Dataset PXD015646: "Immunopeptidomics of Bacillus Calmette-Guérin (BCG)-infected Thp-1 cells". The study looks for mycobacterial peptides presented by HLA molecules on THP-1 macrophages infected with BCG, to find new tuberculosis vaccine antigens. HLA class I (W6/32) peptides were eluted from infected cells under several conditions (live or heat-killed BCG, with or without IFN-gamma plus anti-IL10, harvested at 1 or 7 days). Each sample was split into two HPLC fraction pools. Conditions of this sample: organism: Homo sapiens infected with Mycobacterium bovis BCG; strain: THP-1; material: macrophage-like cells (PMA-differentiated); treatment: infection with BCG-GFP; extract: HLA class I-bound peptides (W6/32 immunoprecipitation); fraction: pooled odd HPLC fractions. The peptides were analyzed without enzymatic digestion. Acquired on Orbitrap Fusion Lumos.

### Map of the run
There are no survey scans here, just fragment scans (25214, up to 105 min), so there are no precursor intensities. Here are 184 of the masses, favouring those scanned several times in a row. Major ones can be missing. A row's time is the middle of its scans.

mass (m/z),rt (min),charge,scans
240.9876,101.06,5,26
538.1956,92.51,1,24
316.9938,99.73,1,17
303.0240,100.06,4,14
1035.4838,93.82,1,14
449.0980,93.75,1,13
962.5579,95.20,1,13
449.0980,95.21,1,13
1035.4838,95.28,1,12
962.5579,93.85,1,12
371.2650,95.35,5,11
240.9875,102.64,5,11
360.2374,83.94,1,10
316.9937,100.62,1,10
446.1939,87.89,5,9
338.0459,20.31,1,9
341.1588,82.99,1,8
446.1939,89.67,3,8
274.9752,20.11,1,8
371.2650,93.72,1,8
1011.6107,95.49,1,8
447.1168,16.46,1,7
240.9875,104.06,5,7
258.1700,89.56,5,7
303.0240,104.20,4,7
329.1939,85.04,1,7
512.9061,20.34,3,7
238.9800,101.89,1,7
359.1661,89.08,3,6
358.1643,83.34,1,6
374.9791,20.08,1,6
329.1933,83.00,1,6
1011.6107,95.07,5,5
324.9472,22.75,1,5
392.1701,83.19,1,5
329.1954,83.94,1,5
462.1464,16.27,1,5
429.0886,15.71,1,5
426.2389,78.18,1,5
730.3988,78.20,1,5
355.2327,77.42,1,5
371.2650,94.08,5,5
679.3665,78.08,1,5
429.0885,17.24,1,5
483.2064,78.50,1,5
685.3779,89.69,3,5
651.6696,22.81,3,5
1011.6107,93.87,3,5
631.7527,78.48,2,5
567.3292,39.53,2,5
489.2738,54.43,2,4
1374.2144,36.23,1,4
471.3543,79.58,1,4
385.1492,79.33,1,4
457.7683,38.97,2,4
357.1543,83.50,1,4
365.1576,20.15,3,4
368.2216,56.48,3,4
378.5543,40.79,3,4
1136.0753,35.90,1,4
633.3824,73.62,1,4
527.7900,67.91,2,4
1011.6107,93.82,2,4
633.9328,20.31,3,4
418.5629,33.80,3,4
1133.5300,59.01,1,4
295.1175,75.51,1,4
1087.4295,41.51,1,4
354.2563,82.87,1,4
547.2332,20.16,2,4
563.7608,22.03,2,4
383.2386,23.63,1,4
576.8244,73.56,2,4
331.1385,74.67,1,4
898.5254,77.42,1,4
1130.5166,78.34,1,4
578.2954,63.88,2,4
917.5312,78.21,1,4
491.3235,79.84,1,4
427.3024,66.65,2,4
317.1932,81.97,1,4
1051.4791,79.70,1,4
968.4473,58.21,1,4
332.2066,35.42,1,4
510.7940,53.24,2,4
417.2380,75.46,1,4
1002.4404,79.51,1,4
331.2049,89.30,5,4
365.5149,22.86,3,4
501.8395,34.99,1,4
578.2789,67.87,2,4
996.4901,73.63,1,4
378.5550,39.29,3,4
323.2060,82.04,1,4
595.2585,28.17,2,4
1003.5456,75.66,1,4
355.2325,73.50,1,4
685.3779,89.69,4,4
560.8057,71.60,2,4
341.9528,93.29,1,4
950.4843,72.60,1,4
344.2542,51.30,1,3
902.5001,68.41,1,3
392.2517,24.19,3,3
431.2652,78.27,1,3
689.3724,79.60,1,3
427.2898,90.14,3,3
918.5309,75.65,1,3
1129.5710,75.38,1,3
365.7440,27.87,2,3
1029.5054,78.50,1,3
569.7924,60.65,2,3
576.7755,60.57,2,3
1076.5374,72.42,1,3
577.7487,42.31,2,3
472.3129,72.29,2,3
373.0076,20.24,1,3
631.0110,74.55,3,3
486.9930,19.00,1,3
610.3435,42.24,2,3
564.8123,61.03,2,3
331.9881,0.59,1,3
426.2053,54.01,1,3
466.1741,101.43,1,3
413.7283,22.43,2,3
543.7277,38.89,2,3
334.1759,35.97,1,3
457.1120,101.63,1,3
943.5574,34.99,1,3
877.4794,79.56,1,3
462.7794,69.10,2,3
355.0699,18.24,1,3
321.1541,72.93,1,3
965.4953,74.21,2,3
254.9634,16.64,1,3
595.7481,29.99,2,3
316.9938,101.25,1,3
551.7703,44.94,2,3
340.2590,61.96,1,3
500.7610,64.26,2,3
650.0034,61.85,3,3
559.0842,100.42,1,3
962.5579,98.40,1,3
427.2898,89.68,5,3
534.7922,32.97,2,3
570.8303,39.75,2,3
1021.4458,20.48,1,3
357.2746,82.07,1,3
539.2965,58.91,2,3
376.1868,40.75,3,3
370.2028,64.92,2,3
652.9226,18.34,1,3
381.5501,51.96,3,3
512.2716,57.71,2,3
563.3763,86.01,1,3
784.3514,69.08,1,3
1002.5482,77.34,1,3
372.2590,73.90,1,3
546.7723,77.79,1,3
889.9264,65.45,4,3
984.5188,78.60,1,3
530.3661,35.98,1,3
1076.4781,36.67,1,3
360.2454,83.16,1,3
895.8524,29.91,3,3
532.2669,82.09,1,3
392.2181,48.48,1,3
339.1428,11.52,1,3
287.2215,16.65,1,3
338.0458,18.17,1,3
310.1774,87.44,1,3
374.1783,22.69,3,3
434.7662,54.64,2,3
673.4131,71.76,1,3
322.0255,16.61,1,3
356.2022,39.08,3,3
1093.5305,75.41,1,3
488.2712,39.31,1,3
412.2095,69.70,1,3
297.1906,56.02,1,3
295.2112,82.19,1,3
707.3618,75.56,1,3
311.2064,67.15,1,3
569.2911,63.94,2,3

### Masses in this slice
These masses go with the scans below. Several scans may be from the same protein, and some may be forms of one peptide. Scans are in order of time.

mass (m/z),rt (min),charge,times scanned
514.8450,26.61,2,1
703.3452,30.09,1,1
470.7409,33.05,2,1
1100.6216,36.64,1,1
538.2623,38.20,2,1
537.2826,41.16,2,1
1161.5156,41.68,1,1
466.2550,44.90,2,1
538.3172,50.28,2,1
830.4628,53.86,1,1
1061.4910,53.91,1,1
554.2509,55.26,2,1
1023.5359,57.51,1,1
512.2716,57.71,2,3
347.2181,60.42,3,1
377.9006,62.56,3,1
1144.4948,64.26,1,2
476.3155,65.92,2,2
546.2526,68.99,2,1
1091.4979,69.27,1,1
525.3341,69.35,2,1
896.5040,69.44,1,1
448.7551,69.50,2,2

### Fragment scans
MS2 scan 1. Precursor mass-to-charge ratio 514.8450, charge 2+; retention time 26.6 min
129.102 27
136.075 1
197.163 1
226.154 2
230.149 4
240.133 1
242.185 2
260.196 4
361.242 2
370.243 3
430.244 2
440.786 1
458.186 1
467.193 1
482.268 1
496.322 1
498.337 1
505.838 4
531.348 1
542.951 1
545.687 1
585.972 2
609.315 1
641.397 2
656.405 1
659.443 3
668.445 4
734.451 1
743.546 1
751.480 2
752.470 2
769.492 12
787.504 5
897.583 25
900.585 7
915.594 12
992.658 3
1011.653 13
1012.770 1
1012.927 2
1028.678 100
Potential peptides: {"KLQKAVTKL": 0.99}
Peak labels:
242.185	b2
260.196	y2
361.242	y3
370.243	b3
440.786	b8-NH3^2+
498.337	b4
505.838	precursor-H2O^2+
531.348	y5
659.443	y6
668.445	b6
751.480	b7-H2O
752.470	b7-NH3
769.492	b7
787.504	y7
897.583	b8
900.585	y8
1028.678	precursor

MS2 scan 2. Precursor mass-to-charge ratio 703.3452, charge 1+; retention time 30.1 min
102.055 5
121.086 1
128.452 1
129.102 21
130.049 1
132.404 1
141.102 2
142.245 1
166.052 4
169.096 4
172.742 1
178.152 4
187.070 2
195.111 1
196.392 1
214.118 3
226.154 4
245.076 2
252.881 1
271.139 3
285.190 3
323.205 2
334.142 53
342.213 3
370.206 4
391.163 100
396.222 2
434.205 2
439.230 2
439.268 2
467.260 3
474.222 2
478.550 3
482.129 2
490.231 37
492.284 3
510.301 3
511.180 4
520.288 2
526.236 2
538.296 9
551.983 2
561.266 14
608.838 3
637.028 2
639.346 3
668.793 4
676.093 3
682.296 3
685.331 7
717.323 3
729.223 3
Potential peptides: {"AAAVGPAM[Oxidation]": 0.99}
Peak labels:
102.055	y1-CH4SO
141.102	int PA-CO
166.052	y1
169.096	int PA
214.118	b3
334.142	y3
342.213	a5
370.206	b5
391.163	y4
467.260	b6
490.231	y5
510.301	a7
520.288	b7-H2O
538.296	b7
561.266	y6
639.346	precursor-CH4SO
685.331	precursor-H2O

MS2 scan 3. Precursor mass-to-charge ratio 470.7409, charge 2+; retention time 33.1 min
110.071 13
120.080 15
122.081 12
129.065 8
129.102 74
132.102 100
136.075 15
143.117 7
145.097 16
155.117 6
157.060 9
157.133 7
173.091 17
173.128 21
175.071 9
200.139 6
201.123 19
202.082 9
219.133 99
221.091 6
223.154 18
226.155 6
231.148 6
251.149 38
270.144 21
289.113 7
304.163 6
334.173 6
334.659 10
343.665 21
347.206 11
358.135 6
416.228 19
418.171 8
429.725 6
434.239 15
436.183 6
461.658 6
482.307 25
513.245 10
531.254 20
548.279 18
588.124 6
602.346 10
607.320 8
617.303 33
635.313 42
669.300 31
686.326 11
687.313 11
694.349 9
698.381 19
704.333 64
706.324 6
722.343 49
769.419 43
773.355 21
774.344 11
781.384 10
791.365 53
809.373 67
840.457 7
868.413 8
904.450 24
Potential peptides: {"KAFSNSSSL": 0.99}
Peak labels:
120.080	immonium F
132.102	y1
157.060	int SS-H2O
175.071	int SS
200.139	b2
201.123	y2-H2O
202.082	int SN
219.133	y2
289.113	int SNS
347.206	b3
416.228	b4-H2O
434.239	b4
436.183	int FSNS
531.254	b5-NH3
548.279	b5
607.320	a6
617.303	b6-H2O
635.313	b6
694.349	a7
704.333	b7-H2O
722.343	b7
781.384	a8
791.365	b8-H2O
809.373	b8

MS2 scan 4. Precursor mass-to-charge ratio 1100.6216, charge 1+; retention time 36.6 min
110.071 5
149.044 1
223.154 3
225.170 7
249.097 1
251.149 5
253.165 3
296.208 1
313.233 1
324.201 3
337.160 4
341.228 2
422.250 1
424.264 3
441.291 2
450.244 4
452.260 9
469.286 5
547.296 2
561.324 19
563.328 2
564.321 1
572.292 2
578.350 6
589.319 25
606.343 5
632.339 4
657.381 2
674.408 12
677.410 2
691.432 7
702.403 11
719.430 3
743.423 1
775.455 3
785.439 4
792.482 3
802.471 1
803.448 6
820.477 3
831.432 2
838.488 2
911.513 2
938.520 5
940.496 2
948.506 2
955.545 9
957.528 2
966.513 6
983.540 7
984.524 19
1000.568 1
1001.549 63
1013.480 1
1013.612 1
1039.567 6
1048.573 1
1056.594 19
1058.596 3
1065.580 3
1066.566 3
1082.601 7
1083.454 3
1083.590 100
Potential peptides: {"RLAQHITYV": 0.99}
Peak labels:
110.071	immonium H
223.154	int HI-CO
251.149	int HI
313.233	a3
337.160	int AQH
341.228	b3
441.291	a4
450.244	int LAQH
452.260	b4-NH3
469.286	b4
578.350	a5
589.319	b5-NH3
606.343	b5
632.339	y5
691.432	a6
702.403	b6-NH3
719.430	b6
792.482	a7
802.471	b7-H2O
803.448	b7-NH3
820.477	b7
831.432	y7
955.545	a8
966.513	b8-NH3
983.540	b8
1082.601	precursor-H2O
1083.590	precursor-NH3

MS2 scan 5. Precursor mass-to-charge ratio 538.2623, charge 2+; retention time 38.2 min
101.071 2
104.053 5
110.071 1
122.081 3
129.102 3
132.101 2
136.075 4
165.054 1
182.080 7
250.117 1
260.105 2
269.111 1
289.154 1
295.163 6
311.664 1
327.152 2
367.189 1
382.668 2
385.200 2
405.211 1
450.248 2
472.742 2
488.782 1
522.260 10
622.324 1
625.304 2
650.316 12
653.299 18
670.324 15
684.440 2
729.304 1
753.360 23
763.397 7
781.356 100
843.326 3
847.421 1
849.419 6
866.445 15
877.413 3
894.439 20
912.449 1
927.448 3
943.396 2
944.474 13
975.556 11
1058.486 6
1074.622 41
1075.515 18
Potential peptides: {"MPRHMQLY": 0.99}
Peak labels:
101.071	immonium Q
104.053	immonium M
110.071	immonium H
136.075	immonium Y
182.080	y1
260.105	int MQ
295.163	y2
327.152	b5^2+
367.189	b3-H2O
382.668	b6-NH3^2+
385.200	b3
405.211	y3-H2O
472.742	y7^2+
522.260	b4
625.304	a5
650.316	int PRHMQ
653.299	b5
753.360	a6
763.397	int PRHMQL
781.356	b6
847.421	y6
866.445	a7
877.413	b7-NH3
894.439	b7
927.448	y7-NH3
944.474	y7
1075.515	precursor

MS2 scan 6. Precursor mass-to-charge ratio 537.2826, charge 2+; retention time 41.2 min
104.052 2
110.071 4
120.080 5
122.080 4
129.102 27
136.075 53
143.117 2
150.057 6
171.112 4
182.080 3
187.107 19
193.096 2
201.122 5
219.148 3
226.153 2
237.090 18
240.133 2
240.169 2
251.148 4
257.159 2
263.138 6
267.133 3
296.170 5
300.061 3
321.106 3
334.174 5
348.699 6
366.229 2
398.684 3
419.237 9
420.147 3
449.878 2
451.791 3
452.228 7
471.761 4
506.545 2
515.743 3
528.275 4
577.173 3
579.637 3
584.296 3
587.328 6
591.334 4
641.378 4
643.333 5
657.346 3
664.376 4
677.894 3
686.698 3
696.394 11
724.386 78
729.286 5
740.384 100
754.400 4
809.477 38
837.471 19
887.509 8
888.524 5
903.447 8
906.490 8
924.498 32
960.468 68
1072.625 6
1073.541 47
Potential peptides: {"LGYPRHISM": 0.99}
Peak labels:
104.052	immonium M
110.071	immonium H
136.075	immonium Y
143.117	a2
150.057	y1
171.112	b2
201.122	int IS
237.090	y2
251.148	int HI
334.174	b3
419.237	b7^2+
452.228	y7^2+
528.275	precursor-H2O^2+
587.328	b5
591.334	int PRHIS
643.333	y5
696.394	a6
724.386	b6
740.384	y6
809.477	a7
837.471	b7
903.447	y7
906.490	b8-H2O
924.498	b8
960.468	y8

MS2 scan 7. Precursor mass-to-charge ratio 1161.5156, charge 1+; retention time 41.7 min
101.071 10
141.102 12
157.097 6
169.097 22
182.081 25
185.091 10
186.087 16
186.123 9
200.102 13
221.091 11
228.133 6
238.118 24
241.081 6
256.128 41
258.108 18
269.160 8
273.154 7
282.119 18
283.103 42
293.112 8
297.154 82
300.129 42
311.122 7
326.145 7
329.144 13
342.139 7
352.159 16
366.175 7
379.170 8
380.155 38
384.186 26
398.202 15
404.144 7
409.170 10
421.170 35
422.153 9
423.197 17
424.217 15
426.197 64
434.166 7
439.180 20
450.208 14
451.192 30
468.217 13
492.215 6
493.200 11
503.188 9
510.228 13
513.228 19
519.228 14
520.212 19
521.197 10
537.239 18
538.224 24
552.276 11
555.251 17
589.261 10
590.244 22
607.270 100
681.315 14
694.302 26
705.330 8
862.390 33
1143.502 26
Potential peptides: {"QGNPASPAQEY": 0.99}
Peak labels:
101.071	a1
182.081	y1
186.087	b2
238.118	int PAS-H2O
256.128	int PAS
293.112	y2-H2O
297.154	int PAQ
300.129	b3
311.122	y2
329.144	int AQE
384.186	int SPAQ
421.170	y3-H2O
424.217	int PASPA
426.197	int PAQE
439.180	y3
450.208	b5-H2O
451.192	b5-NH3
468.217	b5
537.239	b6-H2O
538.224	b6-NH3
552.276	int PASPAQ
555.251	b6
589.261	y5-H2O
590.244	y5-NH3
607.270	y5
694.302	y6
705.330	b8-H2O
862.390	y8
1143.502	precursor-H2O

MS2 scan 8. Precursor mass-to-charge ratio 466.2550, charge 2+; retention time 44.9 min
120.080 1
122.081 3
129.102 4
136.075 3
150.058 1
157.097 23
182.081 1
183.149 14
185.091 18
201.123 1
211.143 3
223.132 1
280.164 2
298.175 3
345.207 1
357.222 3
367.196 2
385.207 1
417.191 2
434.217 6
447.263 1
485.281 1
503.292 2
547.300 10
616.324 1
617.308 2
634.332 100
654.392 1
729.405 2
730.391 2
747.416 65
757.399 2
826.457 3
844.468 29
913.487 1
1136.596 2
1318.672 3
Potential peptides: {"SPISIRQM": 0.99}
Peak labels:
150.058	y1
157.097	a2
183.149	int PI-CO
185.091	b2
201.123	int IS
211.143	int PI
280.164	b3-H2O
298.175	b3
357.222	int SIR
367.196	b4-H2O
385.207	b4
417.191	y3-NH3
434.217	y3
485.281	int SIRQ
547.300	y4
616.324	y5-H2O
617.308	y5-NH3
634.332	y5
654.392	b6
729.405	y6-H2O
730.391	y6-NH3
747.416	y6
826.457	y7-H2O
844.468	y7

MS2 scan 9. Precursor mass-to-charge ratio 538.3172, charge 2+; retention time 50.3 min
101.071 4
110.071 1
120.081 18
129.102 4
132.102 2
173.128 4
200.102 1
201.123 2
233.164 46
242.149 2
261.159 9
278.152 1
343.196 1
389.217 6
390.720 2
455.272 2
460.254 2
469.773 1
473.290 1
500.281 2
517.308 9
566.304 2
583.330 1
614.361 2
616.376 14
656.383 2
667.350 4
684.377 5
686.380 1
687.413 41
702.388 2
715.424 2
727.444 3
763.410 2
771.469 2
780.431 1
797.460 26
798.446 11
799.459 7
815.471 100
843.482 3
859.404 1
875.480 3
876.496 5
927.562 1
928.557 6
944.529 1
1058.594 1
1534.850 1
Potential peptides: {"FIQAVRQTL": 0.99}
Peak labels:
101.071	immonium Q
120.081	immonium F
132.102	y1
200.102	int QA
233.164	a2
242.149	int IQ
261.159	b2
343.196	y3-H2O
389.217	b3
455.272	int QAVR
460.254	b4
500.281	y4-NH3
517.308	y4
616.376	y5
687.413	y6
715.424	b6
797.460	y7-H2O
798.446	y7-NH3
815.471	y7
843.482	b7
928.557	y8
944.529	b8
Probably co-isolated: SLIDRTIKM, 2+, precursor 538.81. Ions: b2 201.123, y2 278.152, b6 686.380, y6 763.410, y7 876.496, b8 927.562

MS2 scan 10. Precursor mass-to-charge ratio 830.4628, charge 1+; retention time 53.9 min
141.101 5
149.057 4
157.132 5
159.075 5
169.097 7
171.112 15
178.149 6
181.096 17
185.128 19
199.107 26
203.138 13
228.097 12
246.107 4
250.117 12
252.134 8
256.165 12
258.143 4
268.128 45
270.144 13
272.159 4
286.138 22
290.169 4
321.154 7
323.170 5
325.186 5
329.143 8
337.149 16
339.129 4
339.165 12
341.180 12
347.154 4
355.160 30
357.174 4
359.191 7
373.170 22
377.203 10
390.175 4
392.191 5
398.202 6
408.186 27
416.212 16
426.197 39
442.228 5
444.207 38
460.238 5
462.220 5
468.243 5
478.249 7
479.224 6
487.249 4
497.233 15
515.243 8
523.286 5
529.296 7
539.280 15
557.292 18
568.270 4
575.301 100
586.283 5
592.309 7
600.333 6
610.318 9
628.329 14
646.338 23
Potential peptides: {"IAAPTSSAL": 0.99}
Peak labels:
157.132	a2
185.128	b2
203.138	y2
228.097	int SSA-H2O
246.107	int SSA
252.134	int APT-H2O
256.165	b3
268.128	int PTS-H2O
270.144	int APT
272.159	y3-H2O
286.138	int PTS
290.169	y3
341.180	int AAPT
347.154	int TSSA
357.174	int APTS
359.191	y4-H2O
373.170	int PTSS
377.203	y4
444.207	int PTSSA
460.238	y5-H2O
478.249	y5
523.286	b6-H2O
557.292	y6-H2O
575.301	y6
600.333	a7
610.318	b7-H2O
628.329	b7
646.338	y7

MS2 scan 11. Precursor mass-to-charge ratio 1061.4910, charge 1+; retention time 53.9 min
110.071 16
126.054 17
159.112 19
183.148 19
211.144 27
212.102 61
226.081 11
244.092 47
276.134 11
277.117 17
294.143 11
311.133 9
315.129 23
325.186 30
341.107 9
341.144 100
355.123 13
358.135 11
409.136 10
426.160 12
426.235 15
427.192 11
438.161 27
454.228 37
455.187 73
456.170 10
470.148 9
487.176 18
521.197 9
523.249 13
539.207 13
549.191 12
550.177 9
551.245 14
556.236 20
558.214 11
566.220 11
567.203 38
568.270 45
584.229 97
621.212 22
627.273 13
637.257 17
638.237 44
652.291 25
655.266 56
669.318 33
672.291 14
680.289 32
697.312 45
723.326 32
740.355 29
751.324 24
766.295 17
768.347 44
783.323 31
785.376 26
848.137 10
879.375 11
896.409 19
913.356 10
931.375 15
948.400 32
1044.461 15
Potential peptides: {"IPNENEAQF": 0.99}
Peak labels:
183.148	a2
211.144	b2
276.134	y2-H2O
294.143	y2
315.129	int NEA
325.186	b3
341.144	int PNE
358.135	int NEN
426.235	a4
454.228	b4
455.187	int PNEN
487.176	int NENE
551.245	b5-NH3
568.270	b5
584.229	int PNENE
655.266	int PNENEA
669.318	a6
680.289	b6-NH3
697.312	b6
740.355	a7
751.324	b7-NH3
768.347	b7
879.375	b8-NH3
896.409	b8
931.375	y8-NH3
948.400	y8
1044.461	precursor-NH3

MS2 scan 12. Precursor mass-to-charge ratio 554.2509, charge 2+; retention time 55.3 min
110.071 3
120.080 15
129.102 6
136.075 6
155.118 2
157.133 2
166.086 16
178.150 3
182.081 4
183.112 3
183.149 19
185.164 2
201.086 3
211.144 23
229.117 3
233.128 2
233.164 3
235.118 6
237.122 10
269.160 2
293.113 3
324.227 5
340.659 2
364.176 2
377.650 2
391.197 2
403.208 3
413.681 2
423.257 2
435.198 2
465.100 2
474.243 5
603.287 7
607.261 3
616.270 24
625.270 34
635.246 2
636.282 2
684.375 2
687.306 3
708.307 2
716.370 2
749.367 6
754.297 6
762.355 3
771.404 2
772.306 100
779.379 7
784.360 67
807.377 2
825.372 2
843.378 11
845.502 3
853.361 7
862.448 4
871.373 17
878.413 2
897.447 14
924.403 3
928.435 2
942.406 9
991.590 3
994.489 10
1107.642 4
Potential peptides: {"HPFENM[Oxidation]VAF": 0.99}
Peak labels:
110.071	immonium H
120.080	immonium F
166.086	y1
235.118	b2
237.122	y2
364.176	b3-H2O
377.650	b6-H2O^2+
607.261	b5-H2O
625.270	b5
635.246	int PFENM[Oxidation]
708.307	b6-CH4SO
754.297	b6-H2O
772.306	b6
807.377	b7-CH4SO
843.378	a7
853.361	b7-H2O
871.373	b7
878.413	b8-CH4SO
924.403	b8-H2O
942.406	b8

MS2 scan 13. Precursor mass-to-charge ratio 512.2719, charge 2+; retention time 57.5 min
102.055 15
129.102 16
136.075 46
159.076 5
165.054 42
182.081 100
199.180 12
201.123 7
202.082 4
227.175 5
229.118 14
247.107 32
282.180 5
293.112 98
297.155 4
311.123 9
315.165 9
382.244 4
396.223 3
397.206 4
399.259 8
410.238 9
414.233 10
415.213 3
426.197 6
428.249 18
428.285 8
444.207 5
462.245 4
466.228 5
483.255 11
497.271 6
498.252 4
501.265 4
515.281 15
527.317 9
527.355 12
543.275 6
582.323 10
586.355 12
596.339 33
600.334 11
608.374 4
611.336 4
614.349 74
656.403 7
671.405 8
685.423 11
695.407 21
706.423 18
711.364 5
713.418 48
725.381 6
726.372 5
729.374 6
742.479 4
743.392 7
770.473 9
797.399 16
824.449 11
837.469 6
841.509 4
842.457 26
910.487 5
Potential peptides: {"DAKLSVVEY": 0.99}
Peak labels:
102.055	immonium E
136.075	immonium Y
159.076	a2
182.081	y1
201.123	int LS
229.118	int VE
293.112	y2-H2O
297.155	b3-H2O
311.123	y2
315.165	b3
399.259	int LSVV
410.238	b4-H2O
428.249	b4
428.285	int KLSV
497.271	b5-H2O
498.252	b5-NH3
515.281	b5
586.355	a6
596.339	b6-H2O
614.349	b6
685.423	a7
695.407	b7-H2O
713.418	b7
824.449	b8-H2O
837.469	y7
842.457	b8

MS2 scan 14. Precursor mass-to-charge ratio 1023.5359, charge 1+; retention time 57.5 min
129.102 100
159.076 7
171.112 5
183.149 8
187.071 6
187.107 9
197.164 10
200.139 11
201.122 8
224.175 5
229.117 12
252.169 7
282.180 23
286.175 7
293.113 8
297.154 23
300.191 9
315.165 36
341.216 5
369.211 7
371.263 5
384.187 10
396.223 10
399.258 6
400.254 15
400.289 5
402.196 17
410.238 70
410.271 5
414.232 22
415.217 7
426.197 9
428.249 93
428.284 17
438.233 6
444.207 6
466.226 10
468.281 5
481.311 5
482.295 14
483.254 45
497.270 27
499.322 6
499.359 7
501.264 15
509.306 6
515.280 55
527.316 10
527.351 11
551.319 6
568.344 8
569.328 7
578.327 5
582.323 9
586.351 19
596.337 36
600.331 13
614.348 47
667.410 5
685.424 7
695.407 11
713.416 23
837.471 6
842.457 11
The same neutral mass as scan 13, at another charge and at about the same time. Recurring here: scan 13's b3, b4, b5, b6, b7, b8 and y7.
Potential peptides: {"DAKLSVVEY": 0.99}
Peak labels:
159.076	a2
187.071	b2
187.107	int SV
200.139	int AK
201.122	int LS
229.117	int VE
282.180	int LSV-H2O
286.175	int SVV
293.113	y2-H2O
300.191	int LSV
315.165	b3
399.258	int LSVV
400.254	a4
410.238	b4-H2O
415.217	int SVVE
428.249	b4
428.284	int KLSV
497.270	b5-H2O
515.280	b5
586.351	a6
596.337	b6-H2O
614.348	b6
685.424	a7
695.407	b7-H2O
713.416	b7
837.471	y7
842.457	b8

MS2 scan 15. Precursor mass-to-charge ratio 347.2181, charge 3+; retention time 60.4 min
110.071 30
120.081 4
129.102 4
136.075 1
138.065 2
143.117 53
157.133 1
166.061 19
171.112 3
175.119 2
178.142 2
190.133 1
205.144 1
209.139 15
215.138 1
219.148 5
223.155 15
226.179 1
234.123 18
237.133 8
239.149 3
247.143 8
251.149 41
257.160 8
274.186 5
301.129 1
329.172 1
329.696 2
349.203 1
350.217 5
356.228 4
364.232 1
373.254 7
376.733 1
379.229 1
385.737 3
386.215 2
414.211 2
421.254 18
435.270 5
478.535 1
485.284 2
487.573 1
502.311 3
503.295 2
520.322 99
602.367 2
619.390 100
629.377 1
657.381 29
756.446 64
Potential peptides: {"GLLHVFVRV": 0.99}
Peak labels:
110.071	immonium H
120.081	immonium F
143.117	a2
171.112	b2
209.139	int HV-CO
219.148	int VF-CO
223.155	int LH-CO
237.133	int HV
247.143	int VF
251.149	int LH
257.160	y2-NH3
274.186	y2
350.217	int LHV
356.228	y3-NH3
364.232	int LLH
373.254	y3
421.254	b4
435.270	y7^2+
502.311	b5-H2O
503.295	y4-NH3
520.322	b5
602.367	y5-NH3
619.390	y5
756.446	y6

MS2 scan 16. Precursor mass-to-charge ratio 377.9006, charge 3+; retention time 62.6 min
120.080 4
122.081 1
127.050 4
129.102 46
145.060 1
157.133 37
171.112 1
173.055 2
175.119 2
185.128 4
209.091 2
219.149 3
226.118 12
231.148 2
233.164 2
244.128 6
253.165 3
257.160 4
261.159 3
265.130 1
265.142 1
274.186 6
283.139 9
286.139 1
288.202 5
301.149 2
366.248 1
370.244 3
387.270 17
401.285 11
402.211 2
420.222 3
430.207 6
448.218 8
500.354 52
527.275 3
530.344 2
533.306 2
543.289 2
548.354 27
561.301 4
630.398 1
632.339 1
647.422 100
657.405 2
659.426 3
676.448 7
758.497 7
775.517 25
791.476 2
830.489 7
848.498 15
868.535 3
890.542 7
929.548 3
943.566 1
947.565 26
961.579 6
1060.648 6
Potential peptides: {"ALGDKFLLRV": 0.99}
Peak labels:
120.080	immonium F
145.060	int GD-CO
157.133	a2
171.112	int LG
173.055	int GD
185.128	b2
233.164	int FL-CO
244.128	int DK
257.160	y2-NH3
261.159	int FL
274.186	y2
286.139	int LGD
301.149	int GDK
370.244	y3-NH3
387.270	y3
448.218	int GDKF
500.354	y4
530.344	int FLLR
630.398	y5-NH3
632.339	b6
647.422	y5
758.497	y6-NH3
775.517	y6
890.542	y7
929.548	y8-H2O
947.565	y8
1060.648	y9

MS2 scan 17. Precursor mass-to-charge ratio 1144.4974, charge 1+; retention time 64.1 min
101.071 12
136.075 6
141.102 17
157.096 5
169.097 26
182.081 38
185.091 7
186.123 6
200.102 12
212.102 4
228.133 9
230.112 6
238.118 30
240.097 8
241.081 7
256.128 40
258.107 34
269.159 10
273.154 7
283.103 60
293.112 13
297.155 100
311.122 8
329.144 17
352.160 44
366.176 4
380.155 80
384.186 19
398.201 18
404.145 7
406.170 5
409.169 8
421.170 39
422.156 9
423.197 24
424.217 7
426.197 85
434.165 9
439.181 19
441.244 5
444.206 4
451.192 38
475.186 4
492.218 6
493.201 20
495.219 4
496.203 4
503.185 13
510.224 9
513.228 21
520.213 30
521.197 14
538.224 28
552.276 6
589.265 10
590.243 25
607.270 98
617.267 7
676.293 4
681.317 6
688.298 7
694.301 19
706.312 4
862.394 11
Relative to scan 7, this peptide measures about 17.02 Da lighter. Shared peaks include that scan's y1, y2, y3, y5, y6 and y8. Shifted by that mass: scan 7's b3 to 283.103, b5 to 451.192, b6 to 538.224.
Potential peptides: {"[Gln->pyro-Glu]-QGNPASPAQEY": 0.90}
Peak labels:
101.071	immonium Q
136.075	immonium Y
141.102	int PA-CO
157.096	int SP-CO
169.097	int PA
182.081	y1
185.091	int SP
200.102	int AQ
212.102	int NP
230.112	int QE-CO
238.118	int PAS-H2O
240.097	int QE-H2O
256.128	int PAS
258.107	int QE
283.103	b3
293.112	y2-H2O
297.155	int PAQ
311.122	y2
329.144	int AQE
352.160	a4
380.155	b4
384.186	int SPAQ
421.170	y3-H2O
423.197	a5
424.217	int PASPA
426.197	int PAQE
434.165	b5-NH3
439.181	y3
451.192	b5
520.213	b6-H2O
521.197	b6-NH3
538.224	b6
552.276	int PASPAQ
589.265	y5-H2O
590.243	y5-NH3
607.270	y5
617.267	b7-H2O
676.293	y6-H2O
688.298	b8-H2O
694.301	y6
706.312	b8
862.394	y8

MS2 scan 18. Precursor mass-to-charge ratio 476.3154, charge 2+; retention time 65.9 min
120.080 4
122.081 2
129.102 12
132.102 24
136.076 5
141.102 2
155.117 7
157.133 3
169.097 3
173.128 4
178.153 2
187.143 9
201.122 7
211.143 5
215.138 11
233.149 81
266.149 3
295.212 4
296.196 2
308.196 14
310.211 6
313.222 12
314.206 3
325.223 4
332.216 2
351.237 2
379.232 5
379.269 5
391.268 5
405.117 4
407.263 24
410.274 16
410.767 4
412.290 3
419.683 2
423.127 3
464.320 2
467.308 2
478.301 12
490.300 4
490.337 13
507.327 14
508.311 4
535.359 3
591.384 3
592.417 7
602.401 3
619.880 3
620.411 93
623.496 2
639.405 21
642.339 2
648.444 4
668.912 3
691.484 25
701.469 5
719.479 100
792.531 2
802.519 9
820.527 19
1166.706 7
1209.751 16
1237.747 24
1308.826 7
Potential peptides: {"KLAPPLVTL": 0.99}
Peak labels:
132.102	y1
141.102	int AP-CO
169.097	int AP
173.128	int VT-CO
201.122	int VT
211.143	int PL
215.138	y2-H2O
233.149	y2
266.149	int APP
295.212	b3-H2O
296.196	b3-NH3
308.196	int PPL
310.211	int PLV
313.222	b3
314.206	y3-H2O
332.216	y3
351.237	b7-H2O^2+
379.232	int LAPP
407.263	int PPLV
410.274	b4
410.767	b8^2+
467.308	precursor-H2O^2+
490.300	b5-NH3
507.327	b5
508.311	int PPLVT
592.417	a6
602.401	b6-H2O
620.411	b6
639.405	y6
691.484	a7
701.469	b7-H2O
719.479	b7
792.531	a8
802.519	b8-H2O
820.527	b8

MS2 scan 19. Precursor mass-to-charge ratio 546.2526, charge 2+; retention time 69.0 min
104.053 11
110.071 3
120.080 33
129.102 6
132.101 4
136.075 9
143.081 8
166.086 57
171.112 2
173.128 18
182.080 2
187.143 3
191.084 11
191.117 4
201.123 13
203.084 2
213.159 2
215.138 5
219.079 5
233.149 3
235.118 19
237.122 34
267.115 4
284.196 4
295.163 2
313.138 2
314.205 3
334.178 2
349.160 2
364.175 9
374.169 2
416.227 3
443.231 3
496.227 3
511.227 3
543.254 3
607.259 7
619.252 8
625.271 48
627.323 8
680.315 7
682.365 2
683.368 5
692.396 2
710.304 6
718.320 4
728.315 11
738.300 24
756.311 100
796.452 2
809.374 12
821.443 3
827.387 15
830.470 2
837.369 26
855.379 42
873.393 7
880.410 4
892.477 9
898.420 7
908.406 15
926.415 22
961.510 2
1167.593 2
Against scan 12, this peptide measures about 16.00 Da lighter. Shared peaks include scan 12's b2, b5, y1 and y2. Moved by the same mass: that scan's b6 to 756.311, b7 to 855.379, b8 to 926.415.
Potential peptides: {"HPFENMVAF": 0.99}
Peak labels:
104.053	immonium M
110.071	immonium H
120.080	immonium F
166.086	y1
171.112	int VA
235.118	b2
237.122	y2
313.138	b5^2+
364.175	b3-H2O
374.169	int PFE
511.227	b4
607.259	b5-H2O
619.252	int PFENM
625.271	b5
718.320	int PFENMV
728.315	a6
738.300	b6-H2O
756.311	b6
827.387	a7
837.369	b7-H2O
855.379	b7
898.420	a8
908.406	b8-H2O
926.415	b8

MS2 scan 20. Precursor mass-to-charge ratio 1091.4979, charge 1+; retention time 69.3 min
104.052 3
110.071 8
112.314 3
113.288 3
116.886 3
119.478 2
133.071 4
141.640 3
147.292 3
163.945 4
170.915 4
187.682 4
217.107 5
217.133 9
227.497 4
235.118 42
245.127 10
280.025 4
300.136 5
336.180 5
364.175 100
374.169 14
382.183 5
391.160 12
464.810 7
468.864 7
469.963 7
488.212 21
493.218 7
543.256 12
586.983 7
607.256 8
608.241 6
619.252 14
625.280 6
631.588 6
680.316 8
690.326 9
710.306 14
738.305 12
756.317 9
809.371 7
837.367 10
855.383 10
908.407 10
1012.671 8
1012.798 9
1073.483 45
The same neutral mass as scan 19, at another charge and at about the same time. The peaks in common include that scan's b2, b5, b6 and b7.
Potential peptides: {"HPFENMVAF": 0.99}
Peak labels:
104.052	immonium M
110.071	immonium H
235.118	b2
374.169	int PFE
382.183	b3
391.160	int FEN
488.212	int PFEN
493.218	b4-H2O
607.256	b5-H2O
608.241	b5-NH3
619.252	int PFENM
625.280	b5
710.306	y6
738.305	b6-H2O
756.317	b6
837.367	b7-H2O
855.383	b7
908.407	b8-H2O
1073.483	precursor-H2O

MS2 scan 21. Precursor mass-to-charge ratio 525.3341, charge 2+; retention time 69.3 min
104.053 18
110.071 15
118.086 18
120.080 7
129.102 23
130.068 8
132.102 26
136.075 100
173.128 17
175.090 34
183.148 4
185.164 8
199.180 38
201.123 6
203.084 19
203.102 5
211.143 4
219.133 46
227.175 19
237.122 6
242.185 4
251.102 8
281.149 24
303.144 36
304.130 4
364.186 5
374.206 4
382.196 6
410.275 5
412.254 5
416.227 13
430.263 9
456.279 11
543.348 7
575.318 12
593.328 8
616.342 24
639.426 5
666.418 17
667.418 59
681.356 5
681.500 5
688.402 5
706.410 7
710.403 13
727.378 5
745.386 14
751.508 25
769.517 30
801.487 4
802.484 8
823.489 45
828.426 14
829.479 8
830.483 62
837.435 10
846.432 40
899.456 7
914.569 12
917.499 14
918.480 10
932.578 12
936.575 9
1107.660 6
Potential peptides: {"LLLKSLTYV": 0.99}
Peak labels:
118.086	y1
136.075	immonium Y
199.180	a2
227.175	b2
281.149	y2
364.186	y3-H2O
382.196	y3
430.263	int KSLT
710.403	y6
751.508	b7-H2O
769.517	b7
823.489	y7
914.569	b8-H2O
932.578	b8
936.575	y8

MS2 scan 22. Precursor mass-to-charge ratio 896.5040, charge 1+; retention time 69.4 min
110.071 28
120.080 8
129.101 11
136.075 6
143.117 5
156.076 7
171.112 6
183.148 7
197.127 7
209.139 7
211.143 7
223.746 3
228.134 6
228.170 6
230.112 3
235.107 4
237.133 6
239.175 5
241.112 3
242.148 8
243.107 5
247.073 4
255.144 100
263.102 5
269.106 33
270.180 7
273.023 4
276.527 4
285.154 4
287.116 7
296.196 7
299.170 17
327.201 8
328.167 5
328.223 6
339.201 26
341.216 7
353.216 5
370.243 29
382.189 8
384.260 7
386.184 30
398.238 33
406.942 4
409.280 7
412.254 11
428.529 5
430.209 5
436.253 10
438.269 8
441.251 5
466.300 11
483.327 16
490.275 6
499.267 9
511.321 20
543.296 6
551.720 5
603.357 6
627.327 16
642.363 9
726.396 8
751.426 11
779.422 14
Potential peptides: {"GLVGALMHV": 0.99}
Peak labels:
110.071	immonium H
143.117	a2
171.112	b2
228.134	int VGA
237.133	y2-H2O
241.112	int MH-CO
242.148	int GAL
255.144	y2
269.106	int MH
270.180	b3
327.201	b4
341.216	int LVGA
370.243	a5
382.189	int LMH
386.184	y3
398.238	b5
483.327	a6
499.267	y4
511.321	b6
627.327	y6
642.363	b7
726.396	y7
751.426	a8
779.422	b8

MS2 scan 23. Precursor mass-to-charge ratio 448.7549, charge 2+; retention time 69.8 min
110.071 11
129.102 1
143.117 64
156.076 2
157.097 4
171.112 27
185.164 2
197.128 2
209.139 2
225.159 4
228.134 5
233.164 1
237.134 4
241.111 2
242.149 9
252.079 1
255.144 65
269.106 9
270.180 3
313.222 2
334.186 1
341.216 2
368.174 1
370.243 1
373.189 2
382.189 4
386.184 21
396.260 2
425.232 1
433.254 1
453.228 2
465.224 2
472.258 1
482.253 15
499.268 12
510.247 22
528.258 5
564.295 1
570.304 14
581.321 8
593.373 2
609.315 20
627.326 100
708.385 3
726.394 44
Same neutral mass as scan 22, in a different charge state and at about the same time. Shared peaks include that scan's b2, b3, y2, y3, y4, y6 and y7.
Potential peptides: {"GLVGALMHV": 0.99}
Peak labels:
110.071	immonium H
129.102	int VG-CO
143.117	a2
157.097	int VG
171.112	b2
228.134	int VGA
237.134	y2-H2O
241.111	int MH-CO
242.149	int GAL
255.144	y2
269.106	int MH
270.180	b3
341.216	int LVGA
368.174	y3-H2O
373.189	int GALM
382.189	int LMH
386.184	y3
453.228	int ALMH
499.268	y4
570.304	y5
627.326	y6
726.394	y7

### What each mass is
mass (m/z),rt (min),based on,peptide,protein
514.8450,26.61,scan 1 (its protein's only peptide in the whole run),KLQKAVTKL,TRIM38 (rests on one peptide)
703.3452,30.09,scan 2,AAAVGPAM[Oxidation],ASCC2
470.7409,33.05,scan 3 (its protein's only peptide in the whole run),KAFSNSSSL,ZNF583 (rests on one peptide)
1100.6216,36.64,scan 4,RLAQHITYV,MCM7
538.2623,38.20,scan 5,MPRHMQLY,MCM5
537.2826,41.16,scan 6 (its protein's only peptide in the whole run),LGYPRHISM,CLUAP1 (rests on one peptide)
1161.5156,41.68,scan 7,QGNPASPAQEY,PSTPIP1
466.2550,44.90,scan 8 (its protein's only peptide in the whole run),SPISIRQM,APH1A (rests on one peptide)
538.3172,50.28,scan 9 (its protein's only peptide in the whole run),FIQAVRQTL,NTPCR (rests on one peptide)
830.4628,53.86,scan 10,IAAPTSSAL,EIF4G3
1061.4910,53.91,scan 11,IPNENEAQF,AP1B1
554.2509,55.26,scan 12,HPFENM[Oxidation]VAF,AHI1
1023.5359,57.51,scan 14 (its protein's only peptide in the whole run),DAKLSVVEY,CPSF1 (rests on one peptide)
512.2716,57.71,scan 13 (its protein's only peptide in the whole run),DAKLSVVEY,CPSF1 (rests on one peptide)
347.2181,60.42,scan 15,GLLHVFVRV,EIF4G3
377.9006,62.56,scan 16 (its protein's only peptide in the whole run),ALGDKFLLRV,MYBPH (rests on one peptide)
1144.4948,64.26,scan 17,[Gln->pyro-Glu]-QGNPASPAQEY,PSTPIP1
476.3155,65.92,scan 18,KLAPPLVTL,AP1B1 (or a close relative)
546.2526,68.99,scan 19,HPFENMVAF,AHI1
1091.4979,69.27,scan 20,HPFENMVAF,AHI1
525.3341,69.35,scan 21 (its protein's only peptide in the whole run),LLLKSLTYV,SLC25A46 (rests on one peptide)
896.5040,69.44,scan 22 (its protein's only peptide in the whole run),GLVGALMHV,WAS (rests on one peptide)
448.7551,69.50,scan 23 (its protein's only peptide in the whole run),GLVGALMHV,WAS (rests on one peptide)

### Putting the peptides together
- Scans 10 and 15: 2 peptides of Eukaryotic translation initiation factor 4 gamma 3 (EIF4G3, O43432, Homo sapiens). These scans cover residues 279-287 and 1253-1261 of its 1585 residues.
- Scans 11 and 18: 2 peptides of AP-1 complex subunit beta-1 (AP1B1, Q10567, Homo sapiens). These scans cover residues 283-291 and 853-861 of its 949 residues. 1 of the peptides could also come from a close relative.